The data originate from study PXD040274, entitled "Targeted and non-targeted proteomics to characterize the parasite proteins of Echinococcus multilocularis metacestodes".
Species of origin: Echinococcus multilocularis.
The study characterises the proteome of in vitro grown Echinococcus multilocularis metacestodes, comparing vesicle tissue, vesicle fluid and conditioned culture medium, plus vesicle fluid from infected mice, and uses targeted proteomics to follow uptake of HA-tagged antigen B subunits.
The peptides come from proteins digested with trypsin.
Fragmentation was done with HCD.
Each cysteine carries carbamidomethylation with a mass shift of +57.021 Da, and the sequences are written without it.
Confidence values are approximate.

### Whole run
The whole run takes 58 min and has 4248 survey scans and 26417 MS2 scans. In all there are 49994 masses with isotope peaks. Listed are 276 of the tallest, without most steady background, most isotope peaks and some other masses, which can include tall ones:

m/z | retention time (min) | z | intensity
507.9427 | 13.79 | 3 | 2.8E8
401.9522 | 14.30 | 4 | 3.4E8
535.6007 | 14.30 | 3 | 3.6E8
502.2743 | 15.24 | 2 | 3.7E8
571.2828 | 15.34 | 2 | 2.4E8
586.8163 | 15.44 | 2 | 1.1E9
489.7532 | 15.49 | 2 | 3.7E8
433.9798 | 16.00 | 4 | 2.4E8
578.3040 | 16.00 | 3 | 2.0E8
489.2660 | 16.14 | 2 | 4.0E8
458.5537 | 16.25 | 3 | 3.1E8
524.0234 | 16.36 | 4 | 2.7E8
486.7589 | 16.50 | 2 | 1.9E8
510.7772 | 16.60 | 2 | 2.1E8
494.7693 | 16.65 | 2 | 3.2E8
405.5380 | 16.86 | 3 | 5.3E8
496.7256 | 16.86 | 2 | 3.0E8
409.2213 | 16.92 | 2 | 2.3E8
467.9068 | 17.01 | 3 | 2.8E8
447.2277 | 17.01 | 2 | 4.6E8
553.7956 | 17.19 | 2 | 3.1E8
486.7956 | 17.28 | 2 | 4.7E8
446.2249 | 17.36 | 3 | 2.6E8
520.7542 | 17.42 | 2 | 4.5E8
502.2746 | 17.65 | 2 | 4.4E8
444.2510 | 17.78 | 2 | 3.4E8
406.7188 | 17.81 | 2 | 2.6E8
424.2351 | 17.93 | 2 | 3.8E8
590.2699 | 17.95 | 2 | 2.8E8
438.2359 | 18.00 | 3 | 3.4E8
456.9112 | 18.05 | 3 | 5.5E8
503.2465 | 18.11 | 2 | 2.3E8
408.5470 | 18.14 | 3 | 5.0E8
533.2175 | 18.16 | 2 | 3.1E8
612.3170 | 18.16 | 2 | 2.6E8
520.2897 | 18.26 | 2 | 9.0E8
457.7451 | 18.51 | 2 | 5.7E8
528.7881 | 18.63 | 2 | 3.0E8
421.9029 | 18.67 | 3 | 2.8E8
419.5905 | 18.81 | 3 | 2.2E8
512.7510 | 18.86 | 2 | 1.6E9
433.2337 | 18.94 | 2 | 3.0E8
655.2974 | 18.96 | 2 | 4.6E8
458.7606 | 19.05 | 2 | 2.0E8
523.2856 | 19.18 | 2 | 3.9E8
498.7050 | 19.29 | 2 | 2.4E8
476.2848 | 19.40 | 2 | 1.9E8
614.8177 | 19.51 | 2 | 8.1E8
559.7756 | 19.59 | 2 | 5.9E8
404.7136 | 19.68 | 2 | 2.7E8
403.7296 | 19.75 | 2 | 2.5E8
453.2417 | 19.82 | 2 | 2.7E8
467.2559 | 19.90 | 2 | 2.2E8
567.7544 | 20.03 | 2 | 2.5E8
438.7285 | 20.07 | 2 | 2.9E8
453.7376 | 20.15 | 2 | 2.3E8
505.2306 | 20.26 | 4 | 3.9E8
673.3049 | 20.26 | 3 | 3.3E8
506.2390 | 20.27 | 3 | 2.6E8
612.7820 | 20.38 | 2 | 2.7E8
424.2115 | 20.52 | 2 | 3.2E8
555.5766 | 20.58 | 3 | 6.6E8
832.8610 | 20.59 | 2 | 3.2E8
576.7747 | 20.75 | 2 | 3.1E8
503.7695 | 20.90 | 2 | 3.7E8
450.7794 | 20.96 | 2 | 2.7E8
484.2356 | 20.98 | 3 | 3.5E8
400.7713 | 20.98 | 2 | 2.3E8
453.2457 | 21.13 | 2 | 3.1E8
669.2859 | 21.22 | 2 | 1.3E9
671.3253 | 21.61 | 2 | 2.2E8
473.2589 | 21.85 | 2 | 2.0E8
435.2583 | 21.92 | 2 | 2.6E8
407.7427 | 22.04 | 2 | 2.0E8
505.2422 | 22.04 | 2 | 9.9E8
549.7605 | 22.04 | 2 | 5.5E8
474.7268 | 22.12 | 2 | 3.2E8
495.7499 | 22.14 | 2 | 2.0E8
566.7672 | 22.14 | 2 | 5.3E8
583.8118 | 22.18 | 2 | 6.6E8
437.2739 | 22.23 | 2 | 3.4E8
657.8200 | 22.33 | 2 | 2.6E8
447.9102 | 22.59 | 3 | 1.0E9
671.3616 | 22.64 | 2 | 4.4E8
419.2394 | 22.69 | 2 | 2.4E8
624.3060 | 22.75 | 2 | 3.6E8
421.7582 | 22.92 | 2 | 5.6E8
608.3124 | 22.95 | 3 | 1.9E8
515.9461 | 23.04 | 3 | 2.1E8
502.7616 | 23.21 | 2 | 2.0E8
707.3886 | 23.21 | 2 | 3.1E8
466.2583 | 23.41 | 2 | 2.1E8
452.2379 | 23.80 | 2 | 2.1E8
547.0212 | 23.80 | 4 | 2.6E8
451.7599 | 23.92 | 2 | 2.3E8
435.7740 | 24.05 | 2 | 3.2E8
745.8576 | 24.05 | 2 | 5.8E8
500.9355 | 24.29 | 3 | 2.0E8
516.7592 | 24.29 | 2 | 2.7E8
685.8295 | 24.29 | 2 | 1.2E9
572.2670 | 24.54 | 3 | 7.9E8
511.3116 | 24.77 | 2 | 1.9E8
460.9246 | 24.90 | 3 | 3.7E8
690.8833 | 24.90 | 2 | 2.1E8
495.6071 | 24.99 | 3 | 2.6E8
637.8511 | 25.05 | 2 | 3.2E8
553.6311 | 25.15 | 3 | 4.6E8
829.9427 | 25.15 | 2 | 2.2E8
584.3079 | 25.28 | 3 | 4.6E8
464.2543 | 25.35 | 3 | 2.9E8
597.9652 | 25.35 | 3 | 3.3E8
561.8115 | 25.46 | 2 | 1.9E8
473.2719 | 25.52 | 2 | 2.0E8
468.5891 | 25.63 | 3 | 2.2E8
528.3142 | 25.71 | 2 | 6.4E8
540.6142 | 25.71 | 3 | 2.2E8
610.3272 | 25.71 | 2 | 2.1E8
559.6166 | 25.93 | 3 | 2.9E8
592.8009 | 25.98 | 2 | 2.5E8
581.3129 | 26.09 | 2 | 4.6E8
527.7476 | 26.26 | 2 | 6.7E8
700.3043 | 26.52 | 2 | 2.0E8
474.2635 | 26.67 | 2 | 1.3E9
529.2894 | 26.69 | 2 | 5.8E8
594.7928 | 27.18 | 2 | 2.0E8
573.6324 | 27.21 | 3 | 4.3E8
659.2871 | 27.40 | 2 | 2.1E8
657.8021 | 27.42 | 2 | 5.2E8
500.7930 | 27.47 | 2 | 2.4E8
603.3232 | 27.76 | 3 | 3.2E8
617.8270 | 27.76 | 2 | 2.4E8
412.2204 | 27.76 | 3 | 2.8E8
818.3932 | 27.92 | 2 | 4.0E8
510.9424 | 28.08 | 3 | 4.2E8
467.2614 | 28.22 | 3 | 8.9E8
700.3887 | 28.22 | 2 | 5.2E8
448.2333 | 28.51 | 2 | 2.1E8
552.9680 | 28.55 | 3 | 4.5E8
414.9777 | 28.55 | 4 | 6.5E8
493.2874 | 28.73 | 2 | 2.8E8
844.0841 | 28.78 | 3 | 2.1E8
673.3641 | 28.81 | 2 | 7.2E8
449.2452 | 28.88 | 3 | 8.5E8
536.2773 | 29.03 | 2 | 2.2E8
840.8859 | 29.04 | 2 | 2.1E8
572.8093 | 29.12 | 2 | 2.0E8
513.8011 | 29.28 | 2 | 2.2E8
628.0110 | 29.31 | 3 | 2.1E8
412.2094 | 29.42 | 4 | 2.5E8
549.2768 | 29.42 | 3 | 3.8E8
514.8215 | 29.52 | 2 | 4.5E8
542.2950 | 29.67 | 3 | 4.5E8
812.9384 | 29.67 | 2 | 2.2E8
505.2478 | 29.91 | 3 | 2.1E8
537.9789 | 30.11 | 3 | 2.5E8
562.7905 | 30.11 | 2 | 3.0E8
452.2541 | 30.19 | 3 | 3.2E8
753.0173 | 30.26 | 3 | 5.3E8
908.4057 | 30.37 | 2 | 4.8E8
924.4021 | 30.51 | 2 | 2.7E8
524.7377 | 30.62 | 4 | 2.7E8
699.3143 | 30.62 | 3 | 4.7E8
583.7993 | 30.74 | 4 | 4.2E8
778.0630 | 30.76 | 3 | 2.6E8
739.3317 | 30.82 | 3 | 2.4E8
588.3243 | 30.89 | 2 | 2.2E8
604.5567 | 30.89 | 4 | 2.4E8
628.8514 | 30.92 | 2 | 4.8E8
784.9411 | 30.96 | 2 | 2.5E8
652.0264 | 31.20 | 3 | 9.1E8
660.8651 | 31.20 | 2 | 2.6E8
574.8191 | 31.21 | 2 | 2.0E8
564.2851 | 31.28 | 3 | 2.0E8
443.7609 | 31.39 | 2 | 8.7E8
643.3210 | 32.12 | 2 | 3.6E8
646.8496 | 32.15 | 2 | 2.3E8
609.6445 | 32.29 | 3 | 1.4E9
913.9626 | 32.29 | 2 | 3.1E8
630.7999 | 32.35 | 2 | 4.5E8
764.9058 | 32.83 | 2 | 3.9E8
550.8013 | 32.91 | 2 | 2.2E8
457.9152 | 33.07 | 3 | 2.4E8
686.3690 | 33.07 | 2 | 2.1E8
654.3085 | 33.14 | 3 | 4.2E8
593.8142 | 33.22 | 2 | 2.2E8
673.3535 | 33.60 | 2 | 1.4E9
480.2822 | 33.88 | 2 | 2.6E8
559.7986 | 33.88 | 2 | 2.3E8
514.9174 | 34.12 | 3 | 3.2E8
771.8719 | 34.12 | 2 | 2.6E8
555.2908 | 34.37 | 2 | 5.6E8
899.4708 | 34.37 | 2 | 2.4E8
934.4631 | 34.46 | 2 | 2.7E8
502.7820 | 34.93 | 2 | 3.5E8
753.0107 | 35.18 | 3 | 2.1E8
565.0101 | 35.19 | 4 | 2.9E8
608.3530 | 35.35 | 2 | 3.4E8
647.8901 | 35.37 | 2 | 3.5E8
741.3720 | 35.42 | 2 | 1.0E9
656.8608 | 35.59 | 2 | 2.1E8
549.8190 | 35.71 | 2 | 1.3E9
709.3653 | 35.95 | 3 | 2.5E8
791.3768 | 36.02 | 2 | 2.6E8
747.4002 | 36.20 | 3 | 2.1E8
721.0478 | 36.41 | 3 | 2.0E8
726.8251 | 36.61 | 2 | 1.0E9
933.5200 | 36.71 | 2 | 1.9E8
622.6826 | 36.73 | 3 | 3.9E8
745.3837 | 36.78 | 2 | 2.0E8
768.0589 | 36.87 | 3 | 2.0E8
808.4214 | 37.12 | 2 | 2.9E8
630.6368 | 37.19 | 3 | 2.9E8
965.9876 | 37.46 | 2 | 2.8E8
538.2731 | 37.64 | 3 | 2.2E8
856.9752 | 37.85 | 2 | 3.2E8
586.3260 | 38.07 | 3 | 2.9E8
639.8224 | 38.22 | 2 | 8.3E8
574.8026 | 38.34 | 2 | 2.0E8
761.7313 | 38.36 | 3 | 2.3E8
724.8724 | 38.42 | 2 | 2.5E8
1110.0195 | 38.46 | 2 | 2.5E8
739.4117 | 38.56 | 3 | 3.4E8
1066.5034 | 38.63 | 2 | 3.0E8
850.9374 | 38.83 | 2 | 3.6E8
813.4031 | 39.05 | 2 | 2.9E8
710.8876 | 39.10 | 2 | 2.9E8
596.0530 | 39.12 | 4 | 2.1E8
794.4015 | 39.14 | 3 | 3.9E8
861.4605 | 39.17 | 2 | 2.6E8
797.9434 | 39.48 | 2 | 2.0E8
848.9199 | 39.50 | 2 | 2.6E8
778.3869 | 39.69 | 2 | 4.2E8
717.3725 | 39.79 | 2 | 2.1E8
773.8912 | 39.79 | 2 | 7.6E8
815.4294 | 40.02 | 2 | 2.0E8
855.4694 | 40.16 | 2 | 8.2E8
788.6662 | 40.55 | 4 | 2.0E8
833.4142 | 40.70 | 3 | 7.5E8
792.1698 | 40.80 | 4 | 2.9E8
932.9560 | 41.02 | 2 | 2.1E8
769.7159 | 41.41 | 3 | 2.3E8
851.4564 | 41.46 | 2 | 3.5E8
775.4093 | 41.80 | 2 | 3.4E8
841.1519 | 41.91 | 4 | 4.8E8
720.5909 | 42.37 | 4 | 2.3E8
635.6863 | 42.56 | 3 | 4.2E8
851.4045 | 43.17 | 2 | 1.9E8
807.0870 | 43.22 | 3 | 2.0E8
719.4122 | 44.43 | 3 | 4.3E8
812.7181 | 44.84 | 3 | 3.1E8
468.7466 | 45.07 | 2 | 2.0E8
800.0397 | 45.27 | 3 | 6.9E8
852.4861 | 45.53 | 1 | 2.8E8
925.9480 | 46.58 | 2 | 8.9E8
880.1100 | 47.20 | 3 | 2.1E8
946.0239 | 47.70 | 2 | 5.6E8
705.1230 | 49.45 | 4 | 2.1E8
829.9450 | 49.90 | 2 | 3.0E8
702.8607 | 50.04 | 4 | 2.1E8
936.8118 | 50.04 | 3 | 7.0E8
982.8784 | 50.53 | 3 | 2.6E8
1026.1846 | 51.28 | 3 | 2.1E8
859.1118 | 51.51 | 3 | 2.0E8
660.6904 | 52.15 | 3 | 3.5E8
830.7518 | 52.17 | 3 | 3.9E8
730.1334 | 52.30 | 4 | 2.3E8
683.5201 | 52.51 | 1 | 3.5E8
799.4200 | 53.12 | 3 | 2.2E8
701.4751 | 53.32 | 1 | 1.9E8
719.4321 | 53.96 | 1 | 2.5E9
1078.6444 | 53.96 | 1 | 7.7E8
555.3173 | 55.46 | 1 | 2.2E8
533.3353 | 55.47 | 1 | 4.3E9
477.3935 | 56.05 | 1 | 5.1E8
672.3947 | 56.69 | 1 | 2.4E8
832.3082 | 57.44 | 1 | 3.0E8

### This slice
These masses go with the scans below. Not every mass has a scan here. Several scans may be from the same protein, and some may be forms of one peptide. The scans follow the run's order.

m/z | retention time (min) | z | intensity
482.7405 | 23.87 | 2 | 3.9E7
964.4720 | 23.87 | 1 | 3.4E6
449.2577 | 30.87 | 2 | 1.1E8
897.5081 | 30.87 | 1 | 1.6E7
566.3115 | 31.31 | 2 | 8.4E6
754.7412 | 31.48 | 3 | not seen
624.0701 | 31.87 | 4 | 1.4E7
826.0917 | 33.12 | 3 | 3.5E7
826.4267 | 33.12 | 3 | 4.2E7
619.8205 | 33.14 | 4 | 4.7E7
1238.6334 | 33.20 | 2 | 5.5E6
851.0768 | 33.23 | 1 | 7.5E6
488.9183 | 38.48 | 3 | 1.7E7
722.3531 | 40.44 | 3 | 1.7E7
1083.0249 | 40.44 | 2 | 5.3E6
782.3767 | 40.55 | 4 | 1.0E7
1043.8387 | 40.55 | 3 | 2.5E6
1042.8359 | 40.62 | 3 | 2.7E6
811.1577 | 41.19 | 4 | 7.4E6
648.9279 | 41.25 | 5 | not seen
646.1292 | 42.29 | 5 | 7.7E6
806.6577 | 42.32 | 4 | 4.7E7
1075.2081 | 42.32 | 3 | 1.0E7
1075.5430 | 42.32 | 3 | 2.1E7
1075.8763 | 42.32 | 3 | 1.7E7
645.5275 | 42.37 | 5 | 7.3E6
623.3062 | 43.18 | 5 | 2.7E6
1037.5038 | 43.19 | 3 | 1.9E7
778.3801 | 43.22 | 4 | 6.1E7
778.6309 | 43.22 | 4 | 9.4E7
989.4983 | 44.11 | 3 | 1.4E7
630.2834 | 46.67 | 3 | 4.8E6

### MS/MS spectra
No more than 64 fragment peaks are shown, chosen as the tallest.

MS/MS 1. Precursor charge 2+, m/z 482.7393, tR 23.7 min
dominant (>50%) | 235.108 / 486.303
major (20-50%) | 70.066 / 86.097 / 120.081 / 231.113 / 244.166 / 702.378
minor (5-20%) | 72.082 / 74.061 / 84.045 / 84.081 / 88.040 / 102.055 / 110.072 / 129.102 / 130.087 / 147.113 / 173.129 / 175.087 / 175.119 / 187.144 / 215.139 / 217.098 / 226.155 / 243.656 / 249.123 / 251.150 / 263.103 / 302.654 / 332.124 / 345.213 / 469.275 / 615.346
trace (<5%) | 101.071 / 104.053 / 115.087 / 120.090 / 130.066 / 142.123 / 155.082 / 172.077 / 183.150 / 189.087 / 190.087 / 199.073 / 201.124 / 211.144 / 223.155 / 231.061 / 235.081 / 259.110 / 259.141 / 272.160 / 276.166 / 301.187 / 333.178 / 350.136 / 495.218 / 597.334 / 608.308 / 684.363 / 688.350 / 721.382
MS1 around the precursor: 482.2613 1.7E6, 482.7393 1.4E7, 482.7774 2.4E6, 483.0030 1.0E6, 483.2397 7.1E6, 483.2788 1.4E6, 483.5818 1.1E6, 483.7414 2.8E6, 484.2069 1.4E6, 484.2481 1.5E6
Likeliest peptide: DFSEPLTR
Conf.: high
Other possibilities: nothing close
Explained peaks:
70.066  imm(P)
74.061  imm(T)
84.045  imm(E-H2O)
86.097  imm(L/I)
88.040  a1
102.055  imm(E)
120.081  imm(F)
175.119  y1
183.150  internal PL-CO
187.144  internal LT-CO
211.144  internal PL
215.139  internal LT
235.108  a2
243.656  y4^2
259.141  y2-NH3
263.103  b2
276.166  y2
332.124  b3-H2O
350.136  b3
469.275  y4-NH3
486.303  y4
597.334  y5-H2O
615.346  y5
684.363  y6-H2O
702.378  y6

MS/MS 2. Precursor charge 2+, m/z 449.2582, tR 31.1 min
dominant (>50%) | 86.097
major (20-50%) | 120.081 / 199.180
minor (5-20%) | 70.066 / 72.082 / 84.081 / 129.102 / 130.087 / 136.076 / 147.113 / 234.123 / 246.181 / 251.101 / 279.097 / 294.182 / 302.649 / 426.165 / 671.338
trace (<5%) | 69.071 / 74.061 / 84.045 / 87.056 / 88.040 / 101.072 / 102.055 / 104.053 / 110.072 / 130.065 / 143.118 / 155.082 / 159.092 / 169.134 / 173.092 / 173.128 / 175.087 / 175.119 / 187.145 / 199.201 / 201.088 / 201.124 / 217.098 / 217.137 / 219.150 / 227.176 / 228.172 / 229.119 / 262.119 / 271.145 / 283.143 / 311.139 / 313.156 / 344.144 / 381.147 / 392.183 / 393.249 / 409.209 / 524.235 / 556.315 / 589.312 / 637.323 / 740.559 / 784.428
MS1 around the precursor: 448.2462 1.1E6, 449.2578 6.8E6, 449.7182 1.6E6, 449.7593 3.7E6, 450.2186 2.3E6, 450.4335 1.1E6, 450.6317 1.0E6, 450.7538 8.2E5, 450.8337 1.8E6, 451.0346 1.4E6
Likeliest peptide: LIDYFVK
Conf.: high
Other possibilities: nothing close
Explained peaks:
72.082  imm(V)
84.081  imm(K-NH3)
86.097  imm(L/I)
88.040  imm(D)
120.081  imm(F)
129.102  y1-H2O
130.087  y1-NH3
136.076  imm(Y)
147.113  y1
199.180  a2
201.124  internal ID-CO
227.176  b2
228.172  y2-H2O
229.119  internal ID
246.181  y2
251.101  internal DY-CO
279.097  internal DY
283.143  internal YF-CO
311.139  internal YF
392.183  internal IDY
393.249  y3
426.165  internal DYF
556.315  y4
671.338  y5
784.428  y6

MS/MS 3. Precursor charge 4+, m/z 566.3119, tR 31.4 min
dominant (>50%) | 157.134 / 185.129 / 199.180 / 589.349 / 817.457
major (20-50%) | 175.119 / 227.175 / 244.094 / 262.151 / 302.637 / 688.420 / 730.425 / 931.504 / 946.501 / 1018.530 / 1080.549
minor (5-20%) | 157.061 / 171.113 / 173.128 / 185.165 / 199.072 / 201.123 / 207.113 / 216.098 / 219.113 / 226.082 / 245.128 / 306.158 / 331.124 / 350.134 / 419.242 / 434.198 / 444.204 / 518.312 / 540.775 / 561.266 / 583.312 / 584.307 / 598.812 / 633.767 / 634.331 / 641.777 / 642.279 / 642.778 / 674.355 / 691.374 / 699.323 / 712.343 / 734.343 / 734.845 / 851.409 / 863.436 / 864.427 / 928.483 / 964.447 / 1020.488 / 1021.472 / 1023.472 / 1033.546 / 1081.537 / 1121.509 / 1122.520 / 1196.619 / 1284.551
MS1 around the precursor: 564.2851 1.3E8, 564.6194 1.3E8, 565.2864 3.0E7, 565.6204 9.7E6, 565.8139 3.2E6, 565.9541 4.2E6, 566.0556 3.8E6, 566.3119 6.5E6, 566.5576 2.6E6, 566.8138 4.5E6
Likeliest peptide: IINEPTAAAIAYGLDKKDTEK isolated at M+1
Conf.: low
Other possibilities: nothing close
Explained peaks:
199.180  a2
227.175  b2
598.812  y10^2
634.331  y11^2
863.436  y7
1033.546  y9
1196.619  y10

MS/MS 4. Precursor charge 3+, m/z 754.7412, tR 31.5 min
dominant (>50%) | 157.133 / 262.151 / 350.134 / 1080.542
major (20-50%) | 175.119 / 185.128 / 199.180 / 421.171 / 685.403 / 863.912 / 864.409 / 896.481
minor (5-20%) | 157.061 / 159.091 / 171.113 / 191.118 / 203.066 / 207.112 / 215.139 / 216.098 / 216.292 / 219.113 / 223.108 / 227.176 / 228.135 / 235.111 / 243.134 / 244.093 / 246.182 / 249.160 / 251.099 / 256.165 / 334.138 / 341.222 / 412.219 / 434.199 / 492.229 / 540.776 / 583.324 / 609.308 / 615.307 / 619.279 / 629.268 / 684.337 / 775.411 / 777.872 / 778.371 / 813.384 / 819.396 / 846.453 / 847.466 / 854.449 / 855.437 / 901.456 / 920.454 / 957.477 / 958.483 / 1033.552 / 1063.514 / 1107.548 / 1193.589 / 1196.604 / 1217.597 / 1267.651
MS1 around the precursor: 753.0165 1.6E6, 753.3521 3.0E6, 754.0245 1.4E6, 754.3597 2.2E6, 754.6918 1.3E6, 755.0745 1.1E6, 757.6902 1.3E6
Likeliest peptide: IINEPTAAAIAYGLDKKDTEK isolated at M+1
Conf.: fairly high
Other possibilities: nothing close
Explained peaks:
199.180  a2
227.176  b2
341.222  b3
492.229  y4
896.481  y17^2
1033.552  y9
1196.604  y10
1267.651  y11

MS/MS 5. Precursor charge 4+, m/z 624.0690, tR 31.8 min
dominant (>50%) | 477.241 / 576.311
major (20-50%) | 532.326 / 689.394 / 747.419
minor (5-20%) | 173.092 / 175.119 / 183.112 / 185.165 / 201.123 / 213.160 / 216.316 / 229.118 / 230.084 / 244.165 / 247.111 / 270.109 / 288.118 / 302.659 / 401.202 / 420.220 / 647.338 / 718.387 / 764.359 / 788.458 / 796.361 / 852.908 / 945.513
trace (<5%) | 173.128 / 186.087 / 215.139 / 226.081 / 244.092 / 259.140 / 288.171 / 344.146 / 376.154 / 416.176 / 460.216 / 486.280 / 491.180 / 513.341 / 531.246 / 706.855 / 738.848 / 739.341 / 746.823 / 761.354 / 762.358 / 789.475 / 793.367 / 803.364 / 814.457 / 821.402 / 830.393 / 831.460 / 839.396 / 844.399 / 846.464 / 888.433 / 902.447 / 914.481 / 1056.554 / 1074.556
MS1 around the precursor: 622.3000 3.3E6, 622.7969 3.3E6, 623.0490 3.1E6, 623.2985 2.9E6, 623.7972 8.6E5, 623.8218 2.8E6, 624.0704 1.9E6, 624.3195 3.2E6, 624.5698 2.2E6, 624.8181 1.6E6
Likeliest peptide: VM[Oxidation]EDSGLKKEDIDDIVLVGGSTR isolated at M+1
Conf.: high
Other possibilities: nothing close
Explained peaks:
175.119  y1
183.112  b2-CH4SO
185.165  internal IV-CO
201.123  internal DI-CO
213.160  internal IV
229.118  internal DI
247.111  b2
259.140  y2-NH3
344.146  internal DID
376.154  b3
420.220  y4
460.216  y5-NH3
477.241  y5
491.180  b4
531.246  b14^3
576.311  y6
689.394  y7
738.848  b13^2
788.458  y8
796.361  b14^2
852.908  b15^2

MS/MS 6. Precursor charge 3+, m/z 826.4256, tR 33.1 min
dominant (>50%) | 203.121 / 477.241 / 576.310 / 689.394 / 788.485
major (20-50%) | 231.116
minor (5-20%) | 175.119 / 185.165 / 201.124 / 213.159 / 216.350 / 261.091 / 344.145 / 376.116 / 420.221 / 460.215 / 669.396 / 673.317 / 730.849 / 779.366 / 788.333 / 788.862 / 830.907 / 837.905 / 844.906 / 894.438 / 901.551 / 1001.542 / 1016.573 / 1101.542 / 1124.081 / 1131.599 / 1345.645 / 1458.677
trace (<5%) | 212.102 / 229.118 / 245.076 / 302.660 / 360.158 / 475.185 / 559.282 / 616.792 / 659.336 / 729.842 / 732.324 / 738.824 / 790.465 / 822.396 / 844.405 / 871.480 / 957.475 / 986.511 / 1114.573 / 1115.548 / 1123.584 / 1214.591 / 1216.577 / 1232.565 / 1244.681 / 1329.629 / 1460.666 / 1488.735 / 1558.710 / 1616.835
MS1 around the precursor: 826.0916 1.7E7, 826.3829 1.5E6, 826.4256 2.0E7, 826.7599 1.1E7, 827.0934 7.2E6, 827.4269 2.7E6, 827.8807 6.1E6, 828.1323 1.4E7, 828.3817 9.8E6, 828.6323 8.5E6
Likeliest peptide: VMEDSGLKKEDIDDIVLVGGSTR isolated at M+1
Conf.: high
Other possibilities: nothing close
Explained peaks:
175.119  y1
185.165  internal IV-CO
201.124  internal DI-CO
203.121  a2
213.159  internal IV
229.118  internal DI
231.116  b2
245.076  internal ED
261.091  internal ME
344.145  internal DID
360.158  b3
376.116  internal MED
420.221  y4
460.215  y5-NH3
475.185  b4
477.241  y5
559.282  b10^2
576.310  y6
616.792  b11^2
689.394  y7
730.849  b13^2
732.324  b7
779.366  b14-H2O^2
844.906  b15^2
894.438  b16^2
901.551  y9
1001.542  y19^2
1016.573  y10
1114.573  y11-NH3
1123.584  y21^2
1124.081  y21^2 M+1
1131.599  y11
1244.681  y12
1616.835  y15

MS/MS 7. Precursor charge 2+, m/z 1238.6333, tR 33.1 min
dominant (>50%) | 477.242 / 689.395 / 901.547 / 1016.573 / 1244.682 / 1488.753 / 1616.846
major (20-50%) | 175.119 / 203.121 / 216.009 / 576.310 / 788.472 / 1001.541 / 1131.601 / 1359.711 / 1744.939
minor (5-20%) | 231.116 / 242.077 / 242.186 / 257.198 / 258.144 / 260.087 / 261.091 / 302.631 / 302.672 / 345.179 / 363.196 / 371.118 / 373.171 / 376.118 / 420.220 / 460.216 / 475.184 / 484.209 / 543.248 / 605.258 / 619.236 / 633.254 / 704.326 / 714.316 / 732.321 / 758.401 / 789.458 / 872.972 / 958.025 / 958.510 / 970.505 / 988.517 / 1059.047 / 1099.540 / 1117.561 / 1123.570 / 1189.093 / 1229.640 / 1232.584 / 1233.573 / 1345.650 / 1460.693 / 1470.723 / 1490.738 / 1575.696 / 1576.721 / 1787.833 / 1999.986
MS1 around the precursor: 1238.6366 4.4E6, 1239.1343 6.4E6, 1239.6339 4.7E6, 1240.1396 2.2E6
Likeliest peptide: VMEDSGLKKEDIDDIVLVGGSTR
Conf.: high
Other possibilities: nothing close
Explained peaks:
175.119  y1
203.121  a2
231.116  b2
242.077  internal DSG-H2O
242.186  internal LK
257.198  internal KK
258.144  internal KE
260.087  internal DSG
261.091  internal ME
363.196  y3
373.171  internal KED
376.118  internal MED
420.220  y4
460.216  y5-NH3
475.184  b4
477.242  y5
576.310  y6
619.236  b6
689.395  y7
704.326  a7
714.316  b7-H2O
732.321  b7
788.472  y8
872.972  y16^2
901.547  y9
958.025  y18^2
970.505  b9-H2O
988.517  b9
1001.541  y19^2
1016.573  y10
1059.047  y20^2
1099.540  b10-H2O
1117.561  b10
1123.570  y21^2
1131.601  y11
1189.093  y22^2
1229.640  precursor-H2O^2
1232.584  b11
1244.682  y12
1345.650  b12
1359.711  y13
1460.693  b13
1470.723  y14-H2O
1488.753  y14
1575.696  b14
1616.846  y15
1744.939  y16

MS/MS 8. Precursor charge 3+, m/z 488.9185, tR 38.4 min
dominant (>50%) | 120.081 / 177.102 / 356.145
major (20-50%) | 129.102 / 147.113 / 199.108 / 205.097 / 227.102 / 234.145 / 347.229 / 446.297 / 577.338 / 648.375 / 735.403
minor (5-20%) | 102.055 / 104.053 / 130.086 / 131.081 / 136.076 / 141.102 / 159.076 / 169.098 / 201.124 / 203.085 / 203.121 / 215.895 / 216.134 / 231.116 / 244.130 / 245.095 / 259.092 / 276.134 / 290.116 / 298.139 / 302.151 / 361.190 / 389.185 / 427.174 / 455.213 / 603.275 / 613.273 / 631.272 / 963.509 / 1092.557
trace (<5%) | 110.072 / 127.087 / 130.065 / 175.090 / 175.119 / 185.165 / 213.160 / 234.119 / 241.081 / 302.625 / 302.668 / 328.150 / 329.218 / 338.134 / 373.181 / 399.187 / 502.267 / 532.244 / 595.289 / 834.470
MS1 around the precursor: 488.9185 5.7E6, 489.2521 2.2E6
Likeliest peptide: GFAPEEVSAMVLSK
Conf.: high
Other possibilities: nothing close
Explained peaks:
102.055  imm(E)
104.053  imm(M)
120.081  imm(F)
129.102  y1-H2O
130.086  y1-NH3
131.081  internal SA-CO
141.102  internal AP-CO
147.113  y1
159.076  internal SA
169.098  internal AP
175.090  internal AM-CO
177.102  a2
185.165  internal VL-CO
199.108  internal PE-CO
201.124  internal LS
203.085  internal AM
203.121  internal MV-CO
205.097  b2
213.160  internal VL
216.134  y2-H2O
227.102  internal PE
231.116  internal MV
234.145  y2
241.081  internal EE-H2O
259.092  internal EE
276.134  b3
290.116  internal SAM
298.139  internal APE
302.151  internal AMV
329.218  y3-H2O
338.134  internal PEE-H2O
347.229  y3
356.145  internal PEE
389.185  internal VSAM
446.297  y4
455.213  internal PEEV
577.338  y5
603.275  a6
631.272  b6
648.375  y6
735.403  y7
834.470  y8
963.509  y9
1092.557  y10

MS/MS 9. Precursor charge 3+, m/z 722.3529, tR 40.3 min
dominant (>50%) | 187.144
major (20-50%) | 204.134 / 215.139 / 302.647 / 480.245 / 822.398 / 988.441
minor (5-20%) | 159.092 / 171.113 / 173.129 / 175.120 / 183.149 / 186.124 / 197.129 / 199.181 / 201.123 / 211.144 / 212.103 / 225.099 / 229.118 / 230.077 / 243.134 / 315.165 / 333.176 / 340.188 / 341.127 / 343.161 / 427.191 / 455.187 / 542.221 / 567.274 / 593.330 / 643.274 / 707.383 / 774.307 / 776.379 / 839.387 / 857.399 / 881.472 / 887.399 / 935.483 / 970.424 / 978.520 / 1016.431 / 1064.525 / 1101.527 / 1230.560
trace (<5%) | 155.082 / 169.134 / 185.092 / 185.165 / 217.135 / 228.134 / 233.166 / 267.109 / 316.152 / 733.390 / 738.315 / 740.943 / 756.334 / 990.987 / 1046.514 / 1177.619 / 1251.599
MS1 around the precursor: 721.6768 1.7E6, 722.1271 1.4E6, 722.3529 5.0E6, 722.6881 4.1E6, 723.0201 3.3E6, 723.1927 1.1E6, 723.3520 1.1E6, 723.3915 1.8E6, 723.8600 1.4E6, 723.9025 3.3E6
Likeliest peptide: TLSTEHSTMIEIDNLFEGK
Conf.: high
Other possibilities: nothing close
Explained peaks:
173.129  internal LS-CO
186.124  y2-H2O
187.144  a2
197.129  b2-H2O
201.123  internal LS
204.134  y2
215.139  b2
225.099  internal HS
228.134  internal NL
229.118  internal ID
230.077  internal DN
243.134  internal IE
267.109  internal EH
315.165  y3-H2O
316.152  y3-NH3
333.176  y3
343.161  internal IDN
455.187  internal STEH
480.245  y4
593.330  y5
822.398  y7
839.387  b8-H2O
857.399  b8
935.483  y8
970.424  b9-H2O
988.441  b9
1046.514  y9-H2O
1064.525  y9
1101.527  b10
1177.619  y10
1230.560  b11

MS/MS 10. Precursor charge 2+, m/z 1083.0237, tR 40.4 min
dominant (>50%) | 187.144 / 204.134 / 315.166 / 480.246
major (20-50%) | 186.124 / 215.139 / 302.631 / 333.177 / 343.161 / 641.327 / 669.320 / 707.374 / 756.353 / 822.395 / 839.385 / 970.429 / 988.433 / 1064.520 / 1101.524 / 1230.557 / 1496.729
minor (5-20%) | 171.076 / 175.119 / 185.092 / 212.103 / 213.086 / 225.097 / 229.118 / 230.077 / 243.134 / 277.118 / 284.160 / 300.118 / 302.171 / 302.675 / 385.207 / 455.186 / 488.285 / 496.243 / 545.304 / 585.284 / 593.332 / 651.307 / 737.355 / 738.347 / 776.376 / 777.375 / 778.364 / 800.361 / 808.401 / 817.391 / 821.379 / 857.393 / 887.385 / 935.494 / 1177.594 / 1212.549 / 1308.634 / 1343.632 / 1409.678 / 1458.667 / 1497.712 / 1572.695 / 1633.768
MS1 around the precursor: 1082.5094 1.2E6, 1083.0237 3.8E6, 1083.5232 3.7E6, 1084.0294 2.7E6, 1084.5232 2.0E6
The same neutral mass as scan 9, at another charge and at about the same time. Recurring here: scan 9's y2, y3, y4, y5, y7, y8, y9 and y10.
Likeliest peptide: TLSTEHSTMIEIDNLFEGK
Conf.: high
Other possibilities: nothing close
Explained peaks:
186.124  y2-H2O
187.144  a2
204.134  y2
215.139  b2
225.097  internal HS
229.118  internal ID
230.077  internal DN
243.134  internal IE
277.118  internal FE
284.160  b3-H2O
302.171  b3
315.166  y3-H2O
333.177  y3
343.161  internal IDN
385.207  b4-H2O
455.186  internal STEH
480.246  y4
593.332  y5
651.307  b6-H2O
669.320  b6
707.374  y6
738.347  b7-H2O
756.353  b7
778.364  b14-NH3^2
808.401  y14-H2O^2
817.391  y14^2
822.395  y7
839.385  b8-H2O
857.393  b8
935.494  y8
970.429  b9-H2O
988.433  b9
1064.520  y9
1101.524  b10
1177.594  y10
1212.549  b11-H2O
1230.557  b11
1308.634  y11
1343.632  b12
1409.678  y12
1458.667  b13
1496.729  y13
1572.695  b14
1633.768  y14

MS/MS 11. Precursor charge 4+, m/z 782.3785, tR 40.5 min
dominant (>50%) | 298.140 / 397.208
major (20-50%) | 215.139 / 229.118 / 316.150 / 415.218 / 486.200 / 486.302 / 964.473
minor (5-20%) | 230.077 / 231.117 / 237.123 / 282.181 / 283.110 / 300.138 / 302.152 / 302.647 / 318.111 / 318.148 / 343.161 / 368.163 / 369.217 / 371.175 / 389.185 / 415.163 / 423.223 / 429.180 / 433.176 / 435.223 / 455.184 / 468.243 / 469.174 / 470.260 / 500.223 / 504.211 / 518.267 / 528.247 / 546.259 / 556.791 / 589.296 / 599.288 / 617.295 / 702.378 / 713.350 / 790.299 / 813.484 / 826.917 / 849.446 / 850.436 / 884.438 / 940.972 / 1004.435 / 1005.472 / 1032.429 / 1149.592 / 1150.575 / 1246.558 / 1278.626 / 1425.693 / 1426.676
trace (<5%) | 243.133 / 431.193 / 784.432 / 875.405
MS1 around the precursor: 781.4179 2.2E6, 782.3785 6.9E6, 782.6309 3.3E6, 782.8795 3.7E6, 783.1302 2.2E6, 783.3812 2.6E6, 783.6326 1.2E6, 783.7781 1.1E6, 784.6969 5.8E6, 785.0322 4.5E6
Likeliest peptide: TLSTEHSTM[Oxidation]IEIDNLFEGKDFSEPLTR
Conf.: fairly high
Other possibilities: nothing close
Explained peaks:
215.139  b2
343.161  internal IDN
486.302  y4
702.378  y6
713.350  y12^2
826.917  y14^2
849.446  y7
884.438  y15^2
940.972  y16^2
964.473  y8
1004.435  b9
1149.592  y10
1246.558  b11
1278.626  y11
1425.693  y12

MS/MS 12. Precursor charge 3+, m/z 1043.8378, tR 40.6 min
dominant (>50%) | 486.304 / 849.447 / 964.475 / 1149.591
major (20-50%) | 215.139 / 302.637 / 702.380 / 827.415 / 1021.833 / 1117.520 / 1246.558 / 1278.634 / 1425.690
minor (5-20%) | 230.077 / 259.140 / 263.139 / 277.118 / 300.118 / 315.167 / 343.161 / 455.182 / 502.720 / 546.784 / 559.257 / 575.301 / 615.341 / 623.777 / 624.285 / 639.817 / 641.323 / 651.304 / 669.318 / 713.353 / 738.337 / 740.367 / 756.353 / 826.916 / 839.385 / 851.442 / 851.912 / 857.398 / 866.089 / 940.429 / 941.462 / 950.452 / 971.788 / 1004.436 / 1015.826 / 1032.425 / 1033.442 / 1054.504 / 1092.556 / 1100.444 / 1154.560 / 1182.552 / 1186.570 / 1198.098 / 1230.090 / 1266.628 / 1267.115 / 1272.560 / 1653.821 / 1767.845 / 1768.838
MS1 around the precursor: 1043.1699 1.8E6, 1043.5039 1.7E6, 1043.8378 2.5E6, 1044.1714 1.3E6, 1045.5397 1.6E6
Likeliest peptide: TLSTEHSTM[Oxidation]IEIDN[Deamidated]LFEGKDFSEPLTR isolated at M+2
Conf.: fairly high
Other possibilities: nothing close
Explained peaks:
215.139  b2
259.140  y2-NH3
277.118  internal FE
315.167  internal EGK
486.304  y4
502.720  b9^2
546.784  y9^2
559.257  b10^2
575.301  y10^2
615.341  y5
623.777  b11^2
639.817  y11^2
641.323  a6
651.304  b6-H2O
669.318  b6
702.380  y6
713.353  y12^2
738.337  b7-H2O
756.353  b7
827.415  y14^2
839.385  b8-H2O
849.447  y7
857.398  b8
941.462  y16^2
964.475  y8
971.788  y25^3
1004.436  b9
1021.833  precursor-CH4SO^3
1092.556  y9
1117.520  b10
1149.591  y10
1186.570  y20^2
1230.090  y21^2
1246.558  b11
1278.634  y11
1425.690  y12
1653.821  y14
1768.838  y15

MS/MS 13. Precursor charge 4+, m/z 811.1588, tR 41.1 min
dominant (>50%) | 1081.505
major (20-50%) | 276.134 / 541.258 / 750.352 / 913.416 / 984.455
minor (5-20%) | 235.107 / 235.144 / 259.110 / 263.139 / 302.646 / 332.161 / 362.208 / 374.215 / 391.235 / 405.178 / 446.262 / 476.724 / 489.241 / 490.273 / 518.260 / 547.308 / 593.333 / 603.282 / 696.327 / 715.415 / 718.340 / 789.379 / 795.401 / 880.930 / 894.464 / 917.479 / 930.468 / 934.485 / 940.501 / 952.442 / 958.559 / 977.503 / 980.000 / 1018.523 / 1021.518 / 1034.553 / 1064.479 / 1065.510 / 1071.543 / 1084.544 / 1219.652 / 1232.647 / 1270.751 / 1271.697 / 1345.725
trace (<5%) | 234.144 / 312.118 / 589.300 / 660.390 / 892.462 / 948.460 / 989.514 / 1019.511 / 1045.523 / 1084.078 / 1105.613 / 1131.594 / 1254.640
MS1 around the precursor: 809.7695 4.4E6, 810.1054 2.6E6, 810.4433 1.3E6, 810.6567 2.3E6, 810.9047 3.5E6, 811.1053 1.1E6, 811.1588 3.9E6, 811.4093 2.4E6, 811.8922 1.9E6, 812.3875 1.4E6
Likeliest peptide: M[Oxidation]KEIAEAYLGTEVTHAVVTVPAYFNDAQR isolated at M+2
Conf.: high
Other possibilities: nothing close
Explained peaks:
235.107  internal AY
259.110  b2-NH3
276.134  b2
332.161  internal PAY
374.215  y3
405.178  b3
476.724  b8^2
489.241  y4
518.260  b4
541.258  y9^2
589.300  b5
603.282  y5
718.340  b6
750.352  y6
789.379  b7
880.930  b16^2
913.416  y7
930.468  b17^2
952.442  b8
980.000  b18^2
984.455  y8
1021.518  b19-H2O^2
1064.479  y9-NH3
1065.510  b9
1071.543  b20-NH3^2
1081.505  y9

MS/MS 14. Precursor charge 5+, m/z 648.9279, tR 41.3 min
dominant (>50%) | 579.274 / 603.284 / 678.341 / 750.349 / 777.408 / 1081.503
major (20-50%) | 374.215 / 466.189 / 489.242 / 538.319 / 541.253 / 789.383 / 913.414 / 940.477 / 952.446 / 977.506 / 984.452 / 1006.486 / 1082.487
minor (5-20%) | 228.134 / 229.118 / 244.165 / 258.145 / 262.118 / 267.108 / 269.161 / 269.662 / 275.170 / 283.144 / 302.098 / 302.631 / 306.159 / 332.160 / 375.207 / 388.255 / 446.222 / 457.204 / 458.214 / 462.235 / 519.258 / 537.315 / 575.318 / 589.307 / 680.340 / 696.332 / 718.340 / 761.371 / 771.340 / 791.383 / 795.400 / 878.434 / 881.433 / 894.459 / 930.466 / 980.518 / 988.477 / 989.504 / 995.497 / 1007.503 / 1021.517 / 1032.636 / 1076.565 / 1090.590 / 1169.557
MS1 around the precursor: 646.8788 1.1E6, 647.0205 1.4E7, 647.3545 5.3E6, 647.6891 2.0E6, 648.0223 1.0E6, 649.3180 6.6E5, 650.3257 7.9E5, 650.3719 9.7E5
Likeliest peptide: M[Oxidation]KEIAEAYLGTEVTHAVVTVPAYFNDAQR isolated at M+1
Conf.: fairly high
Other possibilities: nothing close
Explained peaks:
332.160  internal PAY
374.215  y3
457.204  y7^2
489.242  y4
541.253  y9^2
589.307  b5
603.284  y5
718.340  b6
750.349  y6
789.383  b7
913.414  y7
930.466  b17^2
952.446  b8
984.452  y8
1021.517  b19-H2O^2
1081.503  y9

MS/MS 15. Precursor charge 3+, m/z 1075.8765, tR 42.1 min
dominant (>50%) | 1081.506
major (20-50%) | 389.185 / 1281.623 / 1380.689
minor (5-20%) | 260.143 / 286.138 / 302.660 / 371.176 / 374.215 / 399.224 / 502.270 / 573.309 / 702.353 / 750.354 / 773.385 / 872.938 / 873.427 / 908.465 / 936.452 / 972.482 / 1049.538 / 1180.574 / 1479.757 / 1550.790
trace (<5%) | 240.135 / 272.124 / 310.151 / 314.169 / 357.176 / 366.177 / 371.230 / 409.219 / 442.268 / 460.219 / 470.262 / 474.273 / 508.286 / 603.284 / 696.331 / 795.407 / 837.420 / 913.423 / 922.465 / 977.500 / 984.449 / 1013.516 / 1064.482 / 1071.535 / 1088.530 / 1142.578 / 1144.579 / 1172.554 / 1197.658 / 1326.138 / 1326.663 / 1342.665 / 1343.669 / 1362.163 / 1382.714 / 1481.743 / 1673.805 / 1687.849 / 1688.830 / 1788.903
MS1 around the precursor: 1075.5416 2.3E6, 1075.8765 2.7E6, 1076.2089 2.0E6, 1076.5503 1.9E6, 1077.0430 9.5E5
Likeliest peptide: MKEIAEAYLGTEVTHAVVTVPAYFNDAQR isolated at M+2
Conf.: high
Other possibilities: nothing close
Explained peaks:
260.143  b2
272.124  internal AEA
310.151  internal THA
314.169  internal EIA
371.176  b3-H2O
371.230  internal KEI
374.215  y3
389.185  b3
409.219  internal VTHA
442.268  internal KEIA
460.219  b8-NH3^2
474.273  a4
502.270  b4
573.309  b5
603.284  y5
702.353  b6
750.354  y6
773.385  b7
837.420  b15^2
872.938  b16^2
913.423  y7
922.465  b17^2
936.452  b8
984.449  y8
1013.516  b19-H2O^2
1049.538  b9
1064.482  y9-NH3
1081.506  y9
1088.530  b10-H2O
1144.579  y21^2
1180.574  y10
1281.623  y11
1326.138  y24^2
1380.689  y12
1479.757  y13
1550.790  y14
1673.805  b15
1687.849  y15
1788.903  y16

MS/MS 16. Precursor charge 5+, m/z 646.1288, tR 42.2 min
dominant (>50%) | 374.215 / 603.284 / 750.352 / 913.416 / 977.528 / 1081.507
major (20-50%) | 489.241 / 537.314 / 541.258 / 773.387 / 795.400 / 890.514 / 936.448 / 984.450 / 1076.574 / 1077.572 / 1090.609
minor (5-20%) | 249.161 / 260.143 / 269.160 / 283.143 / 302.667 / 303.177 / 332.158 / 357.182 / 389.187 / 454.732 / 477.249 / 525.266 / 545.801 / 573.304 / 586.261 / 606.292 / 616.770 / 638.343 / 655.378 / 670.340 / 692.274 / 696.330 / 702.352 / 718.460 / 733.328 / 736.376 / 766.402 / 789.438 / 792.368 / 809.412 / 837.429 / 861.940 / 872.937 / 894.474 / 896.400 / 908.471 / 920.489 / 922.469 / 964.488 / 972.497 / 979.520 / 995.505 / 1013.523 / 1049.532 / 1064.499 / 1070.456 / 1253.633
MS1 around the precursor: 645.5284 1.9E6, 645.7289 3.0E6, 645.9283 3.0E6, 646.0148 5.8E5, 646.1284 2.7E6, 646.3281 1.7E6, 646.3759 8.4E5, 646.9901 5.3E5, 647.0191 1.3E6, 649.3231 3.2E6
Likeliest peptide: MKEIAEAYLGTEVTHAVVTVPAYFNDAQR isolated at M+3
Conf.: high
Other possibilities: nothing close
Explained peaks:
260.143  b2
303.177  y2
332.158  internal PAY
374.215  y3
389.187  b3
489.241  y4
525.266  b9^2
541.258  y9^2
573.304  b5
586.261  y5-NH3
603.284  y5
702.352  b6
733.328  y6-NH3
750.352  y6
773.387  b7
872.937  b16^2
896.400  y7-NH3
913.416  y7
922.469  b17^2
936.448  b8
984.450  y8
1013.523  b19-H2O^2
1049.532  b9
1081.507  y9

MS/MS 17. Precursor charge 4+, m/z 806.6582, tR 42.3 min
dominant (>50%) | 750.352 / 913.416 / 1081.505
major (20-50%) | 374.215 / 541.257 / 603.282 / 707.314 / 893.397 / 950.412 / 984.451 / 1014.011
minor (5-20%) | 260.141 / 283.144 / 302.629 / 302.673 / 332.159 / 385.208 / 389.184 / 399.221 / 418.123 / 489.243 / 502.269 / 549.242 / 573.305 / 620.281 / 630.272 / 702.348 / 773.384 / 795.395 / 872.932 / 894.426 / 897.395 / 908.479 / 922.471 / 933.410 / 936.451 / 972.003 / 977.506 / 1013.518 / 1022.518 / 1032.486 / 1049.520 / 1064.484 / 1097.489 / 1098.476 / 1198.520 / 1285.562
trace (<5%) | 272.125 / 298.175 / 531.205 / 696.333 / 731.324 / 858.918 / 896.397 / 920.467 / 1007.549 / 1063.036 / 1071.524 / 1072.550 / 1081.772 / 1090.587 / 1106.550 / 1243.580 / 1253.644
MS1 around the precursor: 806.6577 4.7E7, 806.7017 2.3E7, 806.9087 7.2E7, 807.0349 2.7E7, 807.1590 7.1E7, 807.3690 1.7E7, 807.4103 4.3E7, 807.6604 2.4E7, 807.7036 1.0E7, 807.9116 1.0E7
Likeliest peptide: MKEIAEAYLGTEVTHAVVTVPAYFNDAQR
Conf.: high
Other possibilities: nothing close
Explained peaks:
260.141  b2
272.125  internal AEA
298.175  internal TVP
332.159  internal PAY
374.215  y3
385.208  internal IAEA
389.184  b3
489.243  y4
502.269  b4
541.257  y9^2
573.305  b5
603.282  y5
702.348  b6
750.352  y6
773.384  b7
872.932  b16^2
896.397  y7-NH3
913.416  y7
922.471  b17^2
936.451  b8
972.003  b18^2
984.451  y8
1013.518  b19-H2O^2
1014.011  b19-NH3^2
1022.518  b19^2
1049.520  b9
1064.484  y9-NH3
1081.505  y9
1106.550  b10

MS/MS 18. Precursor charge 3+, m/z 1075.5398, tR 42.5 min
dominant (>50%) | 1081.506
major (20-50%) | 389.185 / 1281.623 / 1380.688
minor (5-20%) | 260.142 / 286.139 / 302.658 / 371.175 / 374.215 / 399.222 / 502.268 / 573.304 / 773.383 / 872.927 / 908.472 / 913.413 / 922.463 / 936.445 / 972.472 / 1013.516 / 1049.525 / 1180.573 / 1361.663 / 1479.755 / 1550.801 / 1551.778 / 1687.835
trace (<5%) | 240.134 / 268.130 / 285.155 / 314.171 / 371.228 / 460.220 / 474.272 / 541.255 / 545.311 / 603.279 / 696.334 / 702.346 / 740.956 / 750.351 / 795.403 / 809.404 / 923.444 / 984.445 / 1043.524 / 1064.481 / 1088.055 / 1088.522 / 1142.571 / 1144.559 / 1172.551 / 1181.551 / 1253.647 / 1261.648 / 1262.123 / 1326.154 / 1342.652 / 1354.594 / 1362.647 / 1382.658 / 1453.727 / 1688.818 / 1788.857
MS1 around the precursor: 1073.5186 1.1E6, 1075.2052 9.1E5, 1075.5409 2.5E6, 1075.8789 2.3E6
Likeliest peptide: MKEIAEAYLGTEVTHAVVTVPAYFNDAQR isolated at M+1
Conf.: high
Other possibilities: nothing close
Explained peaks:
260.142  b2
314.171  internal EIA
371.175  b3-H2O
371.228  internal KEI
374.215  y3
389.185  b3
460.220  b8-NH3^2
474.272  a4
502.268  b4
541.255  y9^2
545.311  a5
573.304  b5
603.279  y5
702.346  b6
750.351  y6
773.383  b7
872.927  b16^2
913.413  y7
922.463  b17^2
936.445  b8
984.445  y8
1013.516  b19-H2O^2
1049.525  b9
1064.481  y9-NH3
1081.506  y9
1088.055  y20^2
1180.573  y10
1261.648  y23^2
1281.623  y11
1326.154  y24^2
1361.663  y25^2
1380.688  y12
1479.755  y13
1550.801  y14
1687.835  y15

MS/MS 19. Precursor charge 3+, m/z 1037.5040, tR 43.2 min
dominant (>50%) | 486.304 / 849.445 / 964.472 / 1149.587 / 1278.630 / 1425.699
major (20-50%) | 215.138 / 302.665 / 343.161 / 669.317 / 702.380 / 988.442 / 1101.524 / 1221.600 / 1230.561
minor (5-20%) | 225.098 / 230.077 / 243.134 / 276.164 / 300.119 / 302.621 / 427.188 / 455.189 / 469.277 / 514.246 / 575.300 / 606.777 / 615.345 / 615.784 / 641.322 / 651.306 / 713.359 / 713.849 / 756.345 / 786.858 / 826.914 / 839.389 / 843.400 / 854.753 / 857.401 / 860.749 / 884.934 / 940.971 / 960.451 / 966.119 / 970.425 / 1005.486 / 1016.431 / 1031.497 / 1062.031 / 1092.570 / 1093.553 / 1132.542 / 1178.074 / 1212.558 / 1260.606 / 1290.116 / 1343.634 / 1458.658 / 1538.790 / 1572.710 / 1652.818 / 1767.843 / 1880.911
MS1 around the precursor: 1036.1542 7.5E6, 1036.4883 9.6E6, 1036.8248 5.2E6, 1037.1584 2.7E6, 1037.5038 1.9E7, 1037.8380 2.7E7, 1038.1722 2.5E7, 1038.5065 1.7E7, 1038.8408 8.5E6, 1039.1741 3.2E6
Compared with scan 11, the neutral mass is about 15.99 Da lighter. Shared peaks include scan 11's y7, y8, y10, y11, y12, y12^2, y14^2 and y16^2. Moved by the same mass: that scan's b9 to 988.442, b11 to 1230.561.
Likeliest peptide: TLSTEHSTMIEIDNLFEGKDFSEPLTR
Conf.: high
Other possibilities: nothing close
Explained peaks:
215.138  b2
225.098  internal HS
230.077  internal DN
243.134  internal IE
276.164  y2
343.161  internal IDN
455.189  internal STEH
469.277  y4-NH3
486.304  y4
514.246  b5-H2O
575.300  y10^2
606.777  b11-H2O^2
615.345  y5
615.784  b11^2
641.322  a6
651.306  b6-H2O
669.317  b6
702.380  y6
713.359  y12^2
756.345  b7
786.858  b14^2
826.914  y14^2
839.389  b8-H2O
843.400  b15^2
849.445  y7
857.401  b8
940.971  y16^2
964.472  y8
966.119  y25^3
970.425  b9-H2O
988.442  b9
1005.486  y17^2
1031.497  precursor-H2O^3
1062.031  y18^2
1092.570  y9
1101.524  b10
1132.542  y10-NH3
1149.587  y10
1178.074  y20^2
1212.558  b11-H2O
1221.600  y21^2
1230.561  b11
1260.606  y11-H2O
1278.630  y11
1290.116  y22^2
1343.634  b12
1425.699  y12
1458.658  b13
1538.790  y13
1572.710  b14
1652.818  y14
1767.843  y15
1880.911  y16

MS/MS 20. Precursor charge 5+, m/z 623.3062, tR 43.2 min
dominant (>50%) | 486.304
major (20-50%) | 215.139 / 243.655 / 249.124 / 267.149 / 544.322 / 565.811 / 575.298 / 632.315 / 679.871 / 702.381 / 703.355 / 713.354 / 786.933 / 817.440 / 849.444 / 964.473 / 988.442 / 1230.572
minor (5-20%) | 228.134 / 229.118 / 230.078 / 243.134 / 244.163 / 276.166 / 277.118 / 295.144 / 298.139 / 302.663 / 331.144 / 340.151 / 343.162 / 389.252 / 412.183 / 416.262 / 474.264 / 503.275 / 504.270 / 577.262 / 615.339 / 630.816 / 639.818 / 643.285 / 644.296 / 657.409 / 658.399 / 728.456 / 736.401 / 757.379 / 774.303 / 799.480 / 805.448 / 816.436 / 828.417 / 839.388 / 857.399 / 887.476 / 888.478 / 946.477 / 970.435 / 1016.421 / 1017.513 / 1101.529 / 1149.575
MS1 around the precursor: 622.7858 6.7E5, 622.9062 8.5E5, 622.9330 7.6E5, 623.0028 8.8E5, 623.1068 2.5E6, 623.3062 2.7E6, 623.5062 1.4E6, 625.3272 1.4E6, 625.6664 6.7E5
Likeliest peptide: TLSTEHSTMIEIDNLFEGKDFSEPLTR isolated at M+2
Conf.: fairly high
Other possibilities: nothing close
Explained peaks:
215.139  b2
228.134  internal NL
229.118  internal ID
230.078  internal DN
243.134  internal IE
243.655  y4^2
249.124  internal FE-CO
276.166  y2
277.118  internal FE
343.162  internal IDN
389.252  y3
486.304  y4
575.298  y10^2
615.339  y5
630.816  y11-H2O^2
639.818  y11^2
702.381  y6
713.354  y12^2
839.388  b8-H2O
849.444  y7
857.399  b8
964.473  y8
970.435  b9-H2O
988.442  b9
1101.529  b10
1230.572  b11

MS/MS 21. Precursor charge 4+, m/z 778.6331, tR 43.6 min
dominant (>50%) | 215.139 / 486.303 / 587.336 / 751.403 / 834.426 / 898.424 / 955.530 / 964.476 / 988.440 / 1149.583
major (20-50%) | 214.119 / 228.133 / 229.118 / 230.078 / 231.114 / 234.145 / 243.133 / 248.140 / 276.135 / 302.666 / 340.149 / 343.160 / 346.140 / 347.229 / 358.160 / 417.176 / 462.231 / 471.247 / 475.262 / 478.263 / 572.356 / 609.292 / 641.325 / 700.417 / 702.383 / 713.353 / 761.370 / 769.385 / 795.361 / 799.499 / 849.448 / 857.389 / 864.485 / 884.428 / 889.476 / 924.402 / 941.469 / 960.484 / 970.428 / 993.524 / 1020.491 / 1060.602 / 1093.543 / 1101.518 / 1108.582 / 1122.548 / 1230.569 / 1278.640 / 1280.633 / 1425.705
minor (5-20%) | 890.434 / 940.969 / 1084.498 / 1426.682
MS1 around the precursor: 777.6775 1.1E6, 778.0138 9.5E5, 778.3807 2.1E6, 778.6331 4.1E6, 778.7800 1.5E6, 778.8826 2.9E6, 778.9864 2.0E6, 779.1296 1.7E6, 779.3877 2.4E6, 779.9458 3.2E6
Likeliest peptide: TLSTEHSTMIEIDNLFEGKDFSEPLTR isolated at M+1
Conf.: high
Other possibilities: nothing close
Explained peaks:
215.139  b2
340.149  internal EID-H2O
343.160  internal IDN
358.160  internal EID
471.247  internal IEID
486.303  y4
702.383  y6
713.353  y12^2
761.370  y13-NH3^2
849.448  y7
857.389  b8
884.428  y15^2
940.969  y16^2
941.469  y16^2 M+1
964.476  y8
970.428  b9-H2O
988.440  b9
1101.518  b10
1122.548  b20-H2O^2
1149.583  y10
1230.569  b11
1278.640  y11
1425.705  y12

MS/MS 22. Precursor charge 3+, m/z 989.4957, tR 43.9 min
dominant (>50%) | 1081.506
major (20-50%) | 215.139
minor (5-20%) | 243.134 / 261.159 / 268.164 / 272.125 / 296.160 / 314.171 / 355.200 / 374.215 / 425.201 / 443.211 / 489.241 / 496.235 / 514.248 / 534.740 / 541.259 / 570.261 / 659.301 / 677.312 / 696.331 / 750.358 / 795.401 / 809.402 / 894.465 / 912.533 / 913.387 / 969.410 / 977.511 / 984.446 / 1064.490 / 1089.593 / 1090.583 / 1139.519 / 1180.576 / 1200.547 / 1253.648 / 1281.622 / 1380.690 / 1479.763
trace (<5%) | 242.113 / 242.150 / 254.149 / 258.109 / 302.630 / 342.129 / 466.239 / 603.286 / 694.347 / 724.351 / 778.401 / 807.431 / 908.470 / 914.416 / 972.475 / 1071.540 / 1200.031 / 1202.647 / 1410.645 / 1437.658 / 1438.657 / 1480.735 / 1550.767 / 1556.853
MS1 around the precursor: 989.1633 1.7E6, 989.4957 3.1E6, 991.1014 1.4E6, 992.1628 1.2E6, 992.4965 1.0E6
Likeliest peptide: EIAEAYLGTEVTHAVVTVPAYFNDAQR isolated at M+2
Conf.: high
Other possibilities: nothing close
Explained peaks:
215.139  a2
243.134  b2
268.164  internal VPA
272.125  internal AEA
296.160  b3-H2O
314.171  b3
374.215  y3
425.201  b4-H2O
443.211  b4
489.241  y4
496.235  b5-H2O
514.248  b5
541.259  y9^2
603.286  y5
659.301  b6-H2O
677.312  b6
750.358  y6
984.446  y8
1064.490  y9-NH3
1081.506  y9
1180.576  y10
1281.622  y11
1380.690  y12
1479.763  y13

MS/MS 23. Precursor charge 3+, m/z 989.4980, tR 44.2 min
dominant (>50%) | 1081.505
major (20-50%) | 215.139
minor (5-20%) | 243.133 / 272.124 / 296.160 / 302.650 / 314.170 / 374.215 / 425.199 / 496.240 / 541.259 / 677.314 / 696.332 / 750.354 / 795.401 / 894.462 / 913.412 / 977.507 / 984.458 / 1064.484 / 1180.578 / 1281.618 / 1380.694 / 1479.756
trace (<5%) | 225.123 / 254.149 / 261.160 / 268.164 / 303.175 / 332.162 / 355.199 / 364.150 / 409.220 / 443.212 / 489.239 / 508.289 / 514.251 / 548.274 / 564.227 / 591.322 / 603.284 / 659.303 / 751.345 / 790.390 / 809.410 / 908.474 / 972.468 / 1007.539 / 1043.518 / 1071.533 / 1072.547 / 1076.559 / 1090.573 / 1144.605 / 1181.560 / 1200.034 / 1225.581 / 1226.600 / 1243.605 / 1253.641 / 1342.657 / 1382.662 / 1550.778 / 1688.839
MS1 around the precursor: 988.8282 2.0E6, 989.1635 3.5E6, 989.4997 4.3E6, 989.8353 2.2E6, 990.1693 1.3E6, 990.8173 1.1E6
Likeliest peptide: EIAEAYLGTEVTHAVVTVPAYFNDAQR isolated at M+2
Conf.: high
Other possibilities: nothing close
Explained peaks:
215.139  a2
225.123  b2-H2O
243.133  b2
268.164  internal VPA
272.124  internal AEA
296.160  b3-H2O
303.175  y2
314.170  b3
332.162  internal PAY
364.150  internal EAY
374.215  y3
409.220  internal VTHA
425.199  b4-H2O
443.212  b4
489.239  y4
496.240  b5-H2O
514.251  b5
541.259  y9^2
603.284  y5
659.303  b6-H2O
677.314  b6
750.354  y6
790.390  b7
913.412  y7
984.458  y8
1064.484  y9-NH3
1081.505  y9
1180.578  y10
1281.618  y11
1380.694  y12
1479.756  y13
1550.778  y14

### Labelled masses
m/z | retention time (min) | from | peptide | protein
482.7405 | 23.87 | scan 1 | DFSEPLTR | GRP78
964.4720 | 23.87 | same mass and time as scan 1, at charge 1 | DFSEPLTR | GRP78
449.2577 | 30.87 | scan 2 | LIDYFVK | GRP78
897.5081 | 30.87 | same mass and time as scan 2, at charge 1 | LIDYFVK | GRP78
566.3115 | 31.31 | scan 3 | IINEPTAAAIAYGLDKKDTEK isolated at M+1 (only a guess) | GRP78, if the peptide is right
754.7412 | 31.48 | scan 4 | IINEPTAAAIAYGLDKKDTEK isolated at M+1 | GRP78
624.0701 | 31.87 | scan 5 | VM[Oxidation]EDSGLKKEDIDDIVLVGGSTR isolated at M+1 | GRP78
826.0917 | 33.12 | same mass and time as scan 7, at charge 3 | VMEDSGLKKEDIDDIVLVGGSTR | GRP78
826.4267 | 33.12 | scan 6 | VMEDSGLKKEDIDDIVLVGGSTR isolated at M+1 | GRP78
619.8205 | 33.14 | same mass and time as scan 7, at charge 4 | VMEDSGLKKEDIDDIVLVGGSTR | GRP78
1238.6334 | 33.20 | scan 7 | VMEDSGLKKEDIDDIVLVGGSTR | GRP78
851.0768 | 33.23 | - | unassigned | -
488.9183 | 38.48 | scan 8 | GFAPEEVSAMVLSK | GRP78
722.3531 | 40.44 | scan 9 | TLSTEHSTMIEIDNLFEGK | GRP78
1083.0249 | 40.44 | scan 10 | TLSTEHSTMIEIDNLFEGK | GRP78
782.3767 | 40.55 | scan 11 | TLSTEHSTM[Oxidation]IEIDNLFEGKDFSEPLTR | GRP78
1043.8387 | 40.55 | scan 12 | TLSTEHSTM[Oxidation]IEIDN[Deamidated]LFEGKDFSEPLTR isolated at M+2 | GRP78
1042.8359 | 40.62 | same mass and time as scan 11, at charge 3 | TLSTEHSTM[Oxidation]IEIDNLFEGKDFSEPLTR | GRP78
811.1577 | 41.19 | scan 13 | M[Oxidation]KEIAEAYLGTEVTHAVVTVPAYFNDAQR isolated at M+2 | GRP78
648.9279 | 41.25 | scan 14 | M[Oxidation]KEIAEAYLGTEVTHAVVTVPAYFNDAQR isolated at M+1 | GRP78
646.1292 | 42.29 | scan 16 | MKEIAEAYLGTEVTHAVVTVPAYFNDAQR isolated at M+3 | GRP78
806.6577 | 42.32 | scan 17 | MKEIAEAYLGTEVTHAVVTVPAYFNDAQR | GRP78
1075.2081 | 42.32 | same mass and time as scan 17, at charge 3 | MKEIAEAYLGTEVTHAVVTVPAYFNDAQR | GRP78
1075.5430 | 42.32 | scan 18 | MKEIAEAYLGTEVTHAVVTVPAYFNDAQR isolated at M+1 | GRP78
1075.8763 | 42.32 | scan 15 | MKEIAEAYLGTEVTHAVVTVPAYFNDAQR isolated at M+2 | GRP78
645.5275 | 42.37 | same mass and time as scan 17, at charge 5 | MKEIAEAYLGTEVTHAVVTVPAYFNDAQR | GRP78
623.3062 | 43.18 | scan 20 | TLSTEHSTMIEIDNLFEGKDFSEPLTR isolated at M+2 | GRP78
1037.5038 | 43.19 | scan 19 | TLSTEHSTMIEIDNLFEGKDFSEPLTR | GRP78
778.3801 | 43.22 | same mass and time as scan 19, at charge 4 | TLSTEHSTMIEIDNLFEGKDFSEPLTR | GRP78
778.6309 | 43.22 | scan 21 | TLSTEHSTMIEIDNLFEGKDFSEPLTR isolated at M+1 | GRP78
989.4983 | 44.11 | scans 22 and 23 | EIAEAYLGTEVTHAVVTVPAYFNDAQR isolated at M+2 | GRP78
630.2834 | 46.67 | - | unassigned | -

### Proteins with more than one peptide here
- Scans 1, 2, 4, 5, 6, 7, 8, 9, 10, 11, 12, 13, 14, 15, 16, 17, 18, 19, 20, 21, 22 and 23: 9 peptides of Endoplasmic reticulum chaperone BiP (GRP78, Q24895). These scans cover residues 138-180, 197-217, 261-267, 297-323 and 344-366 of its 649 residues. Scan 3 may belong here too.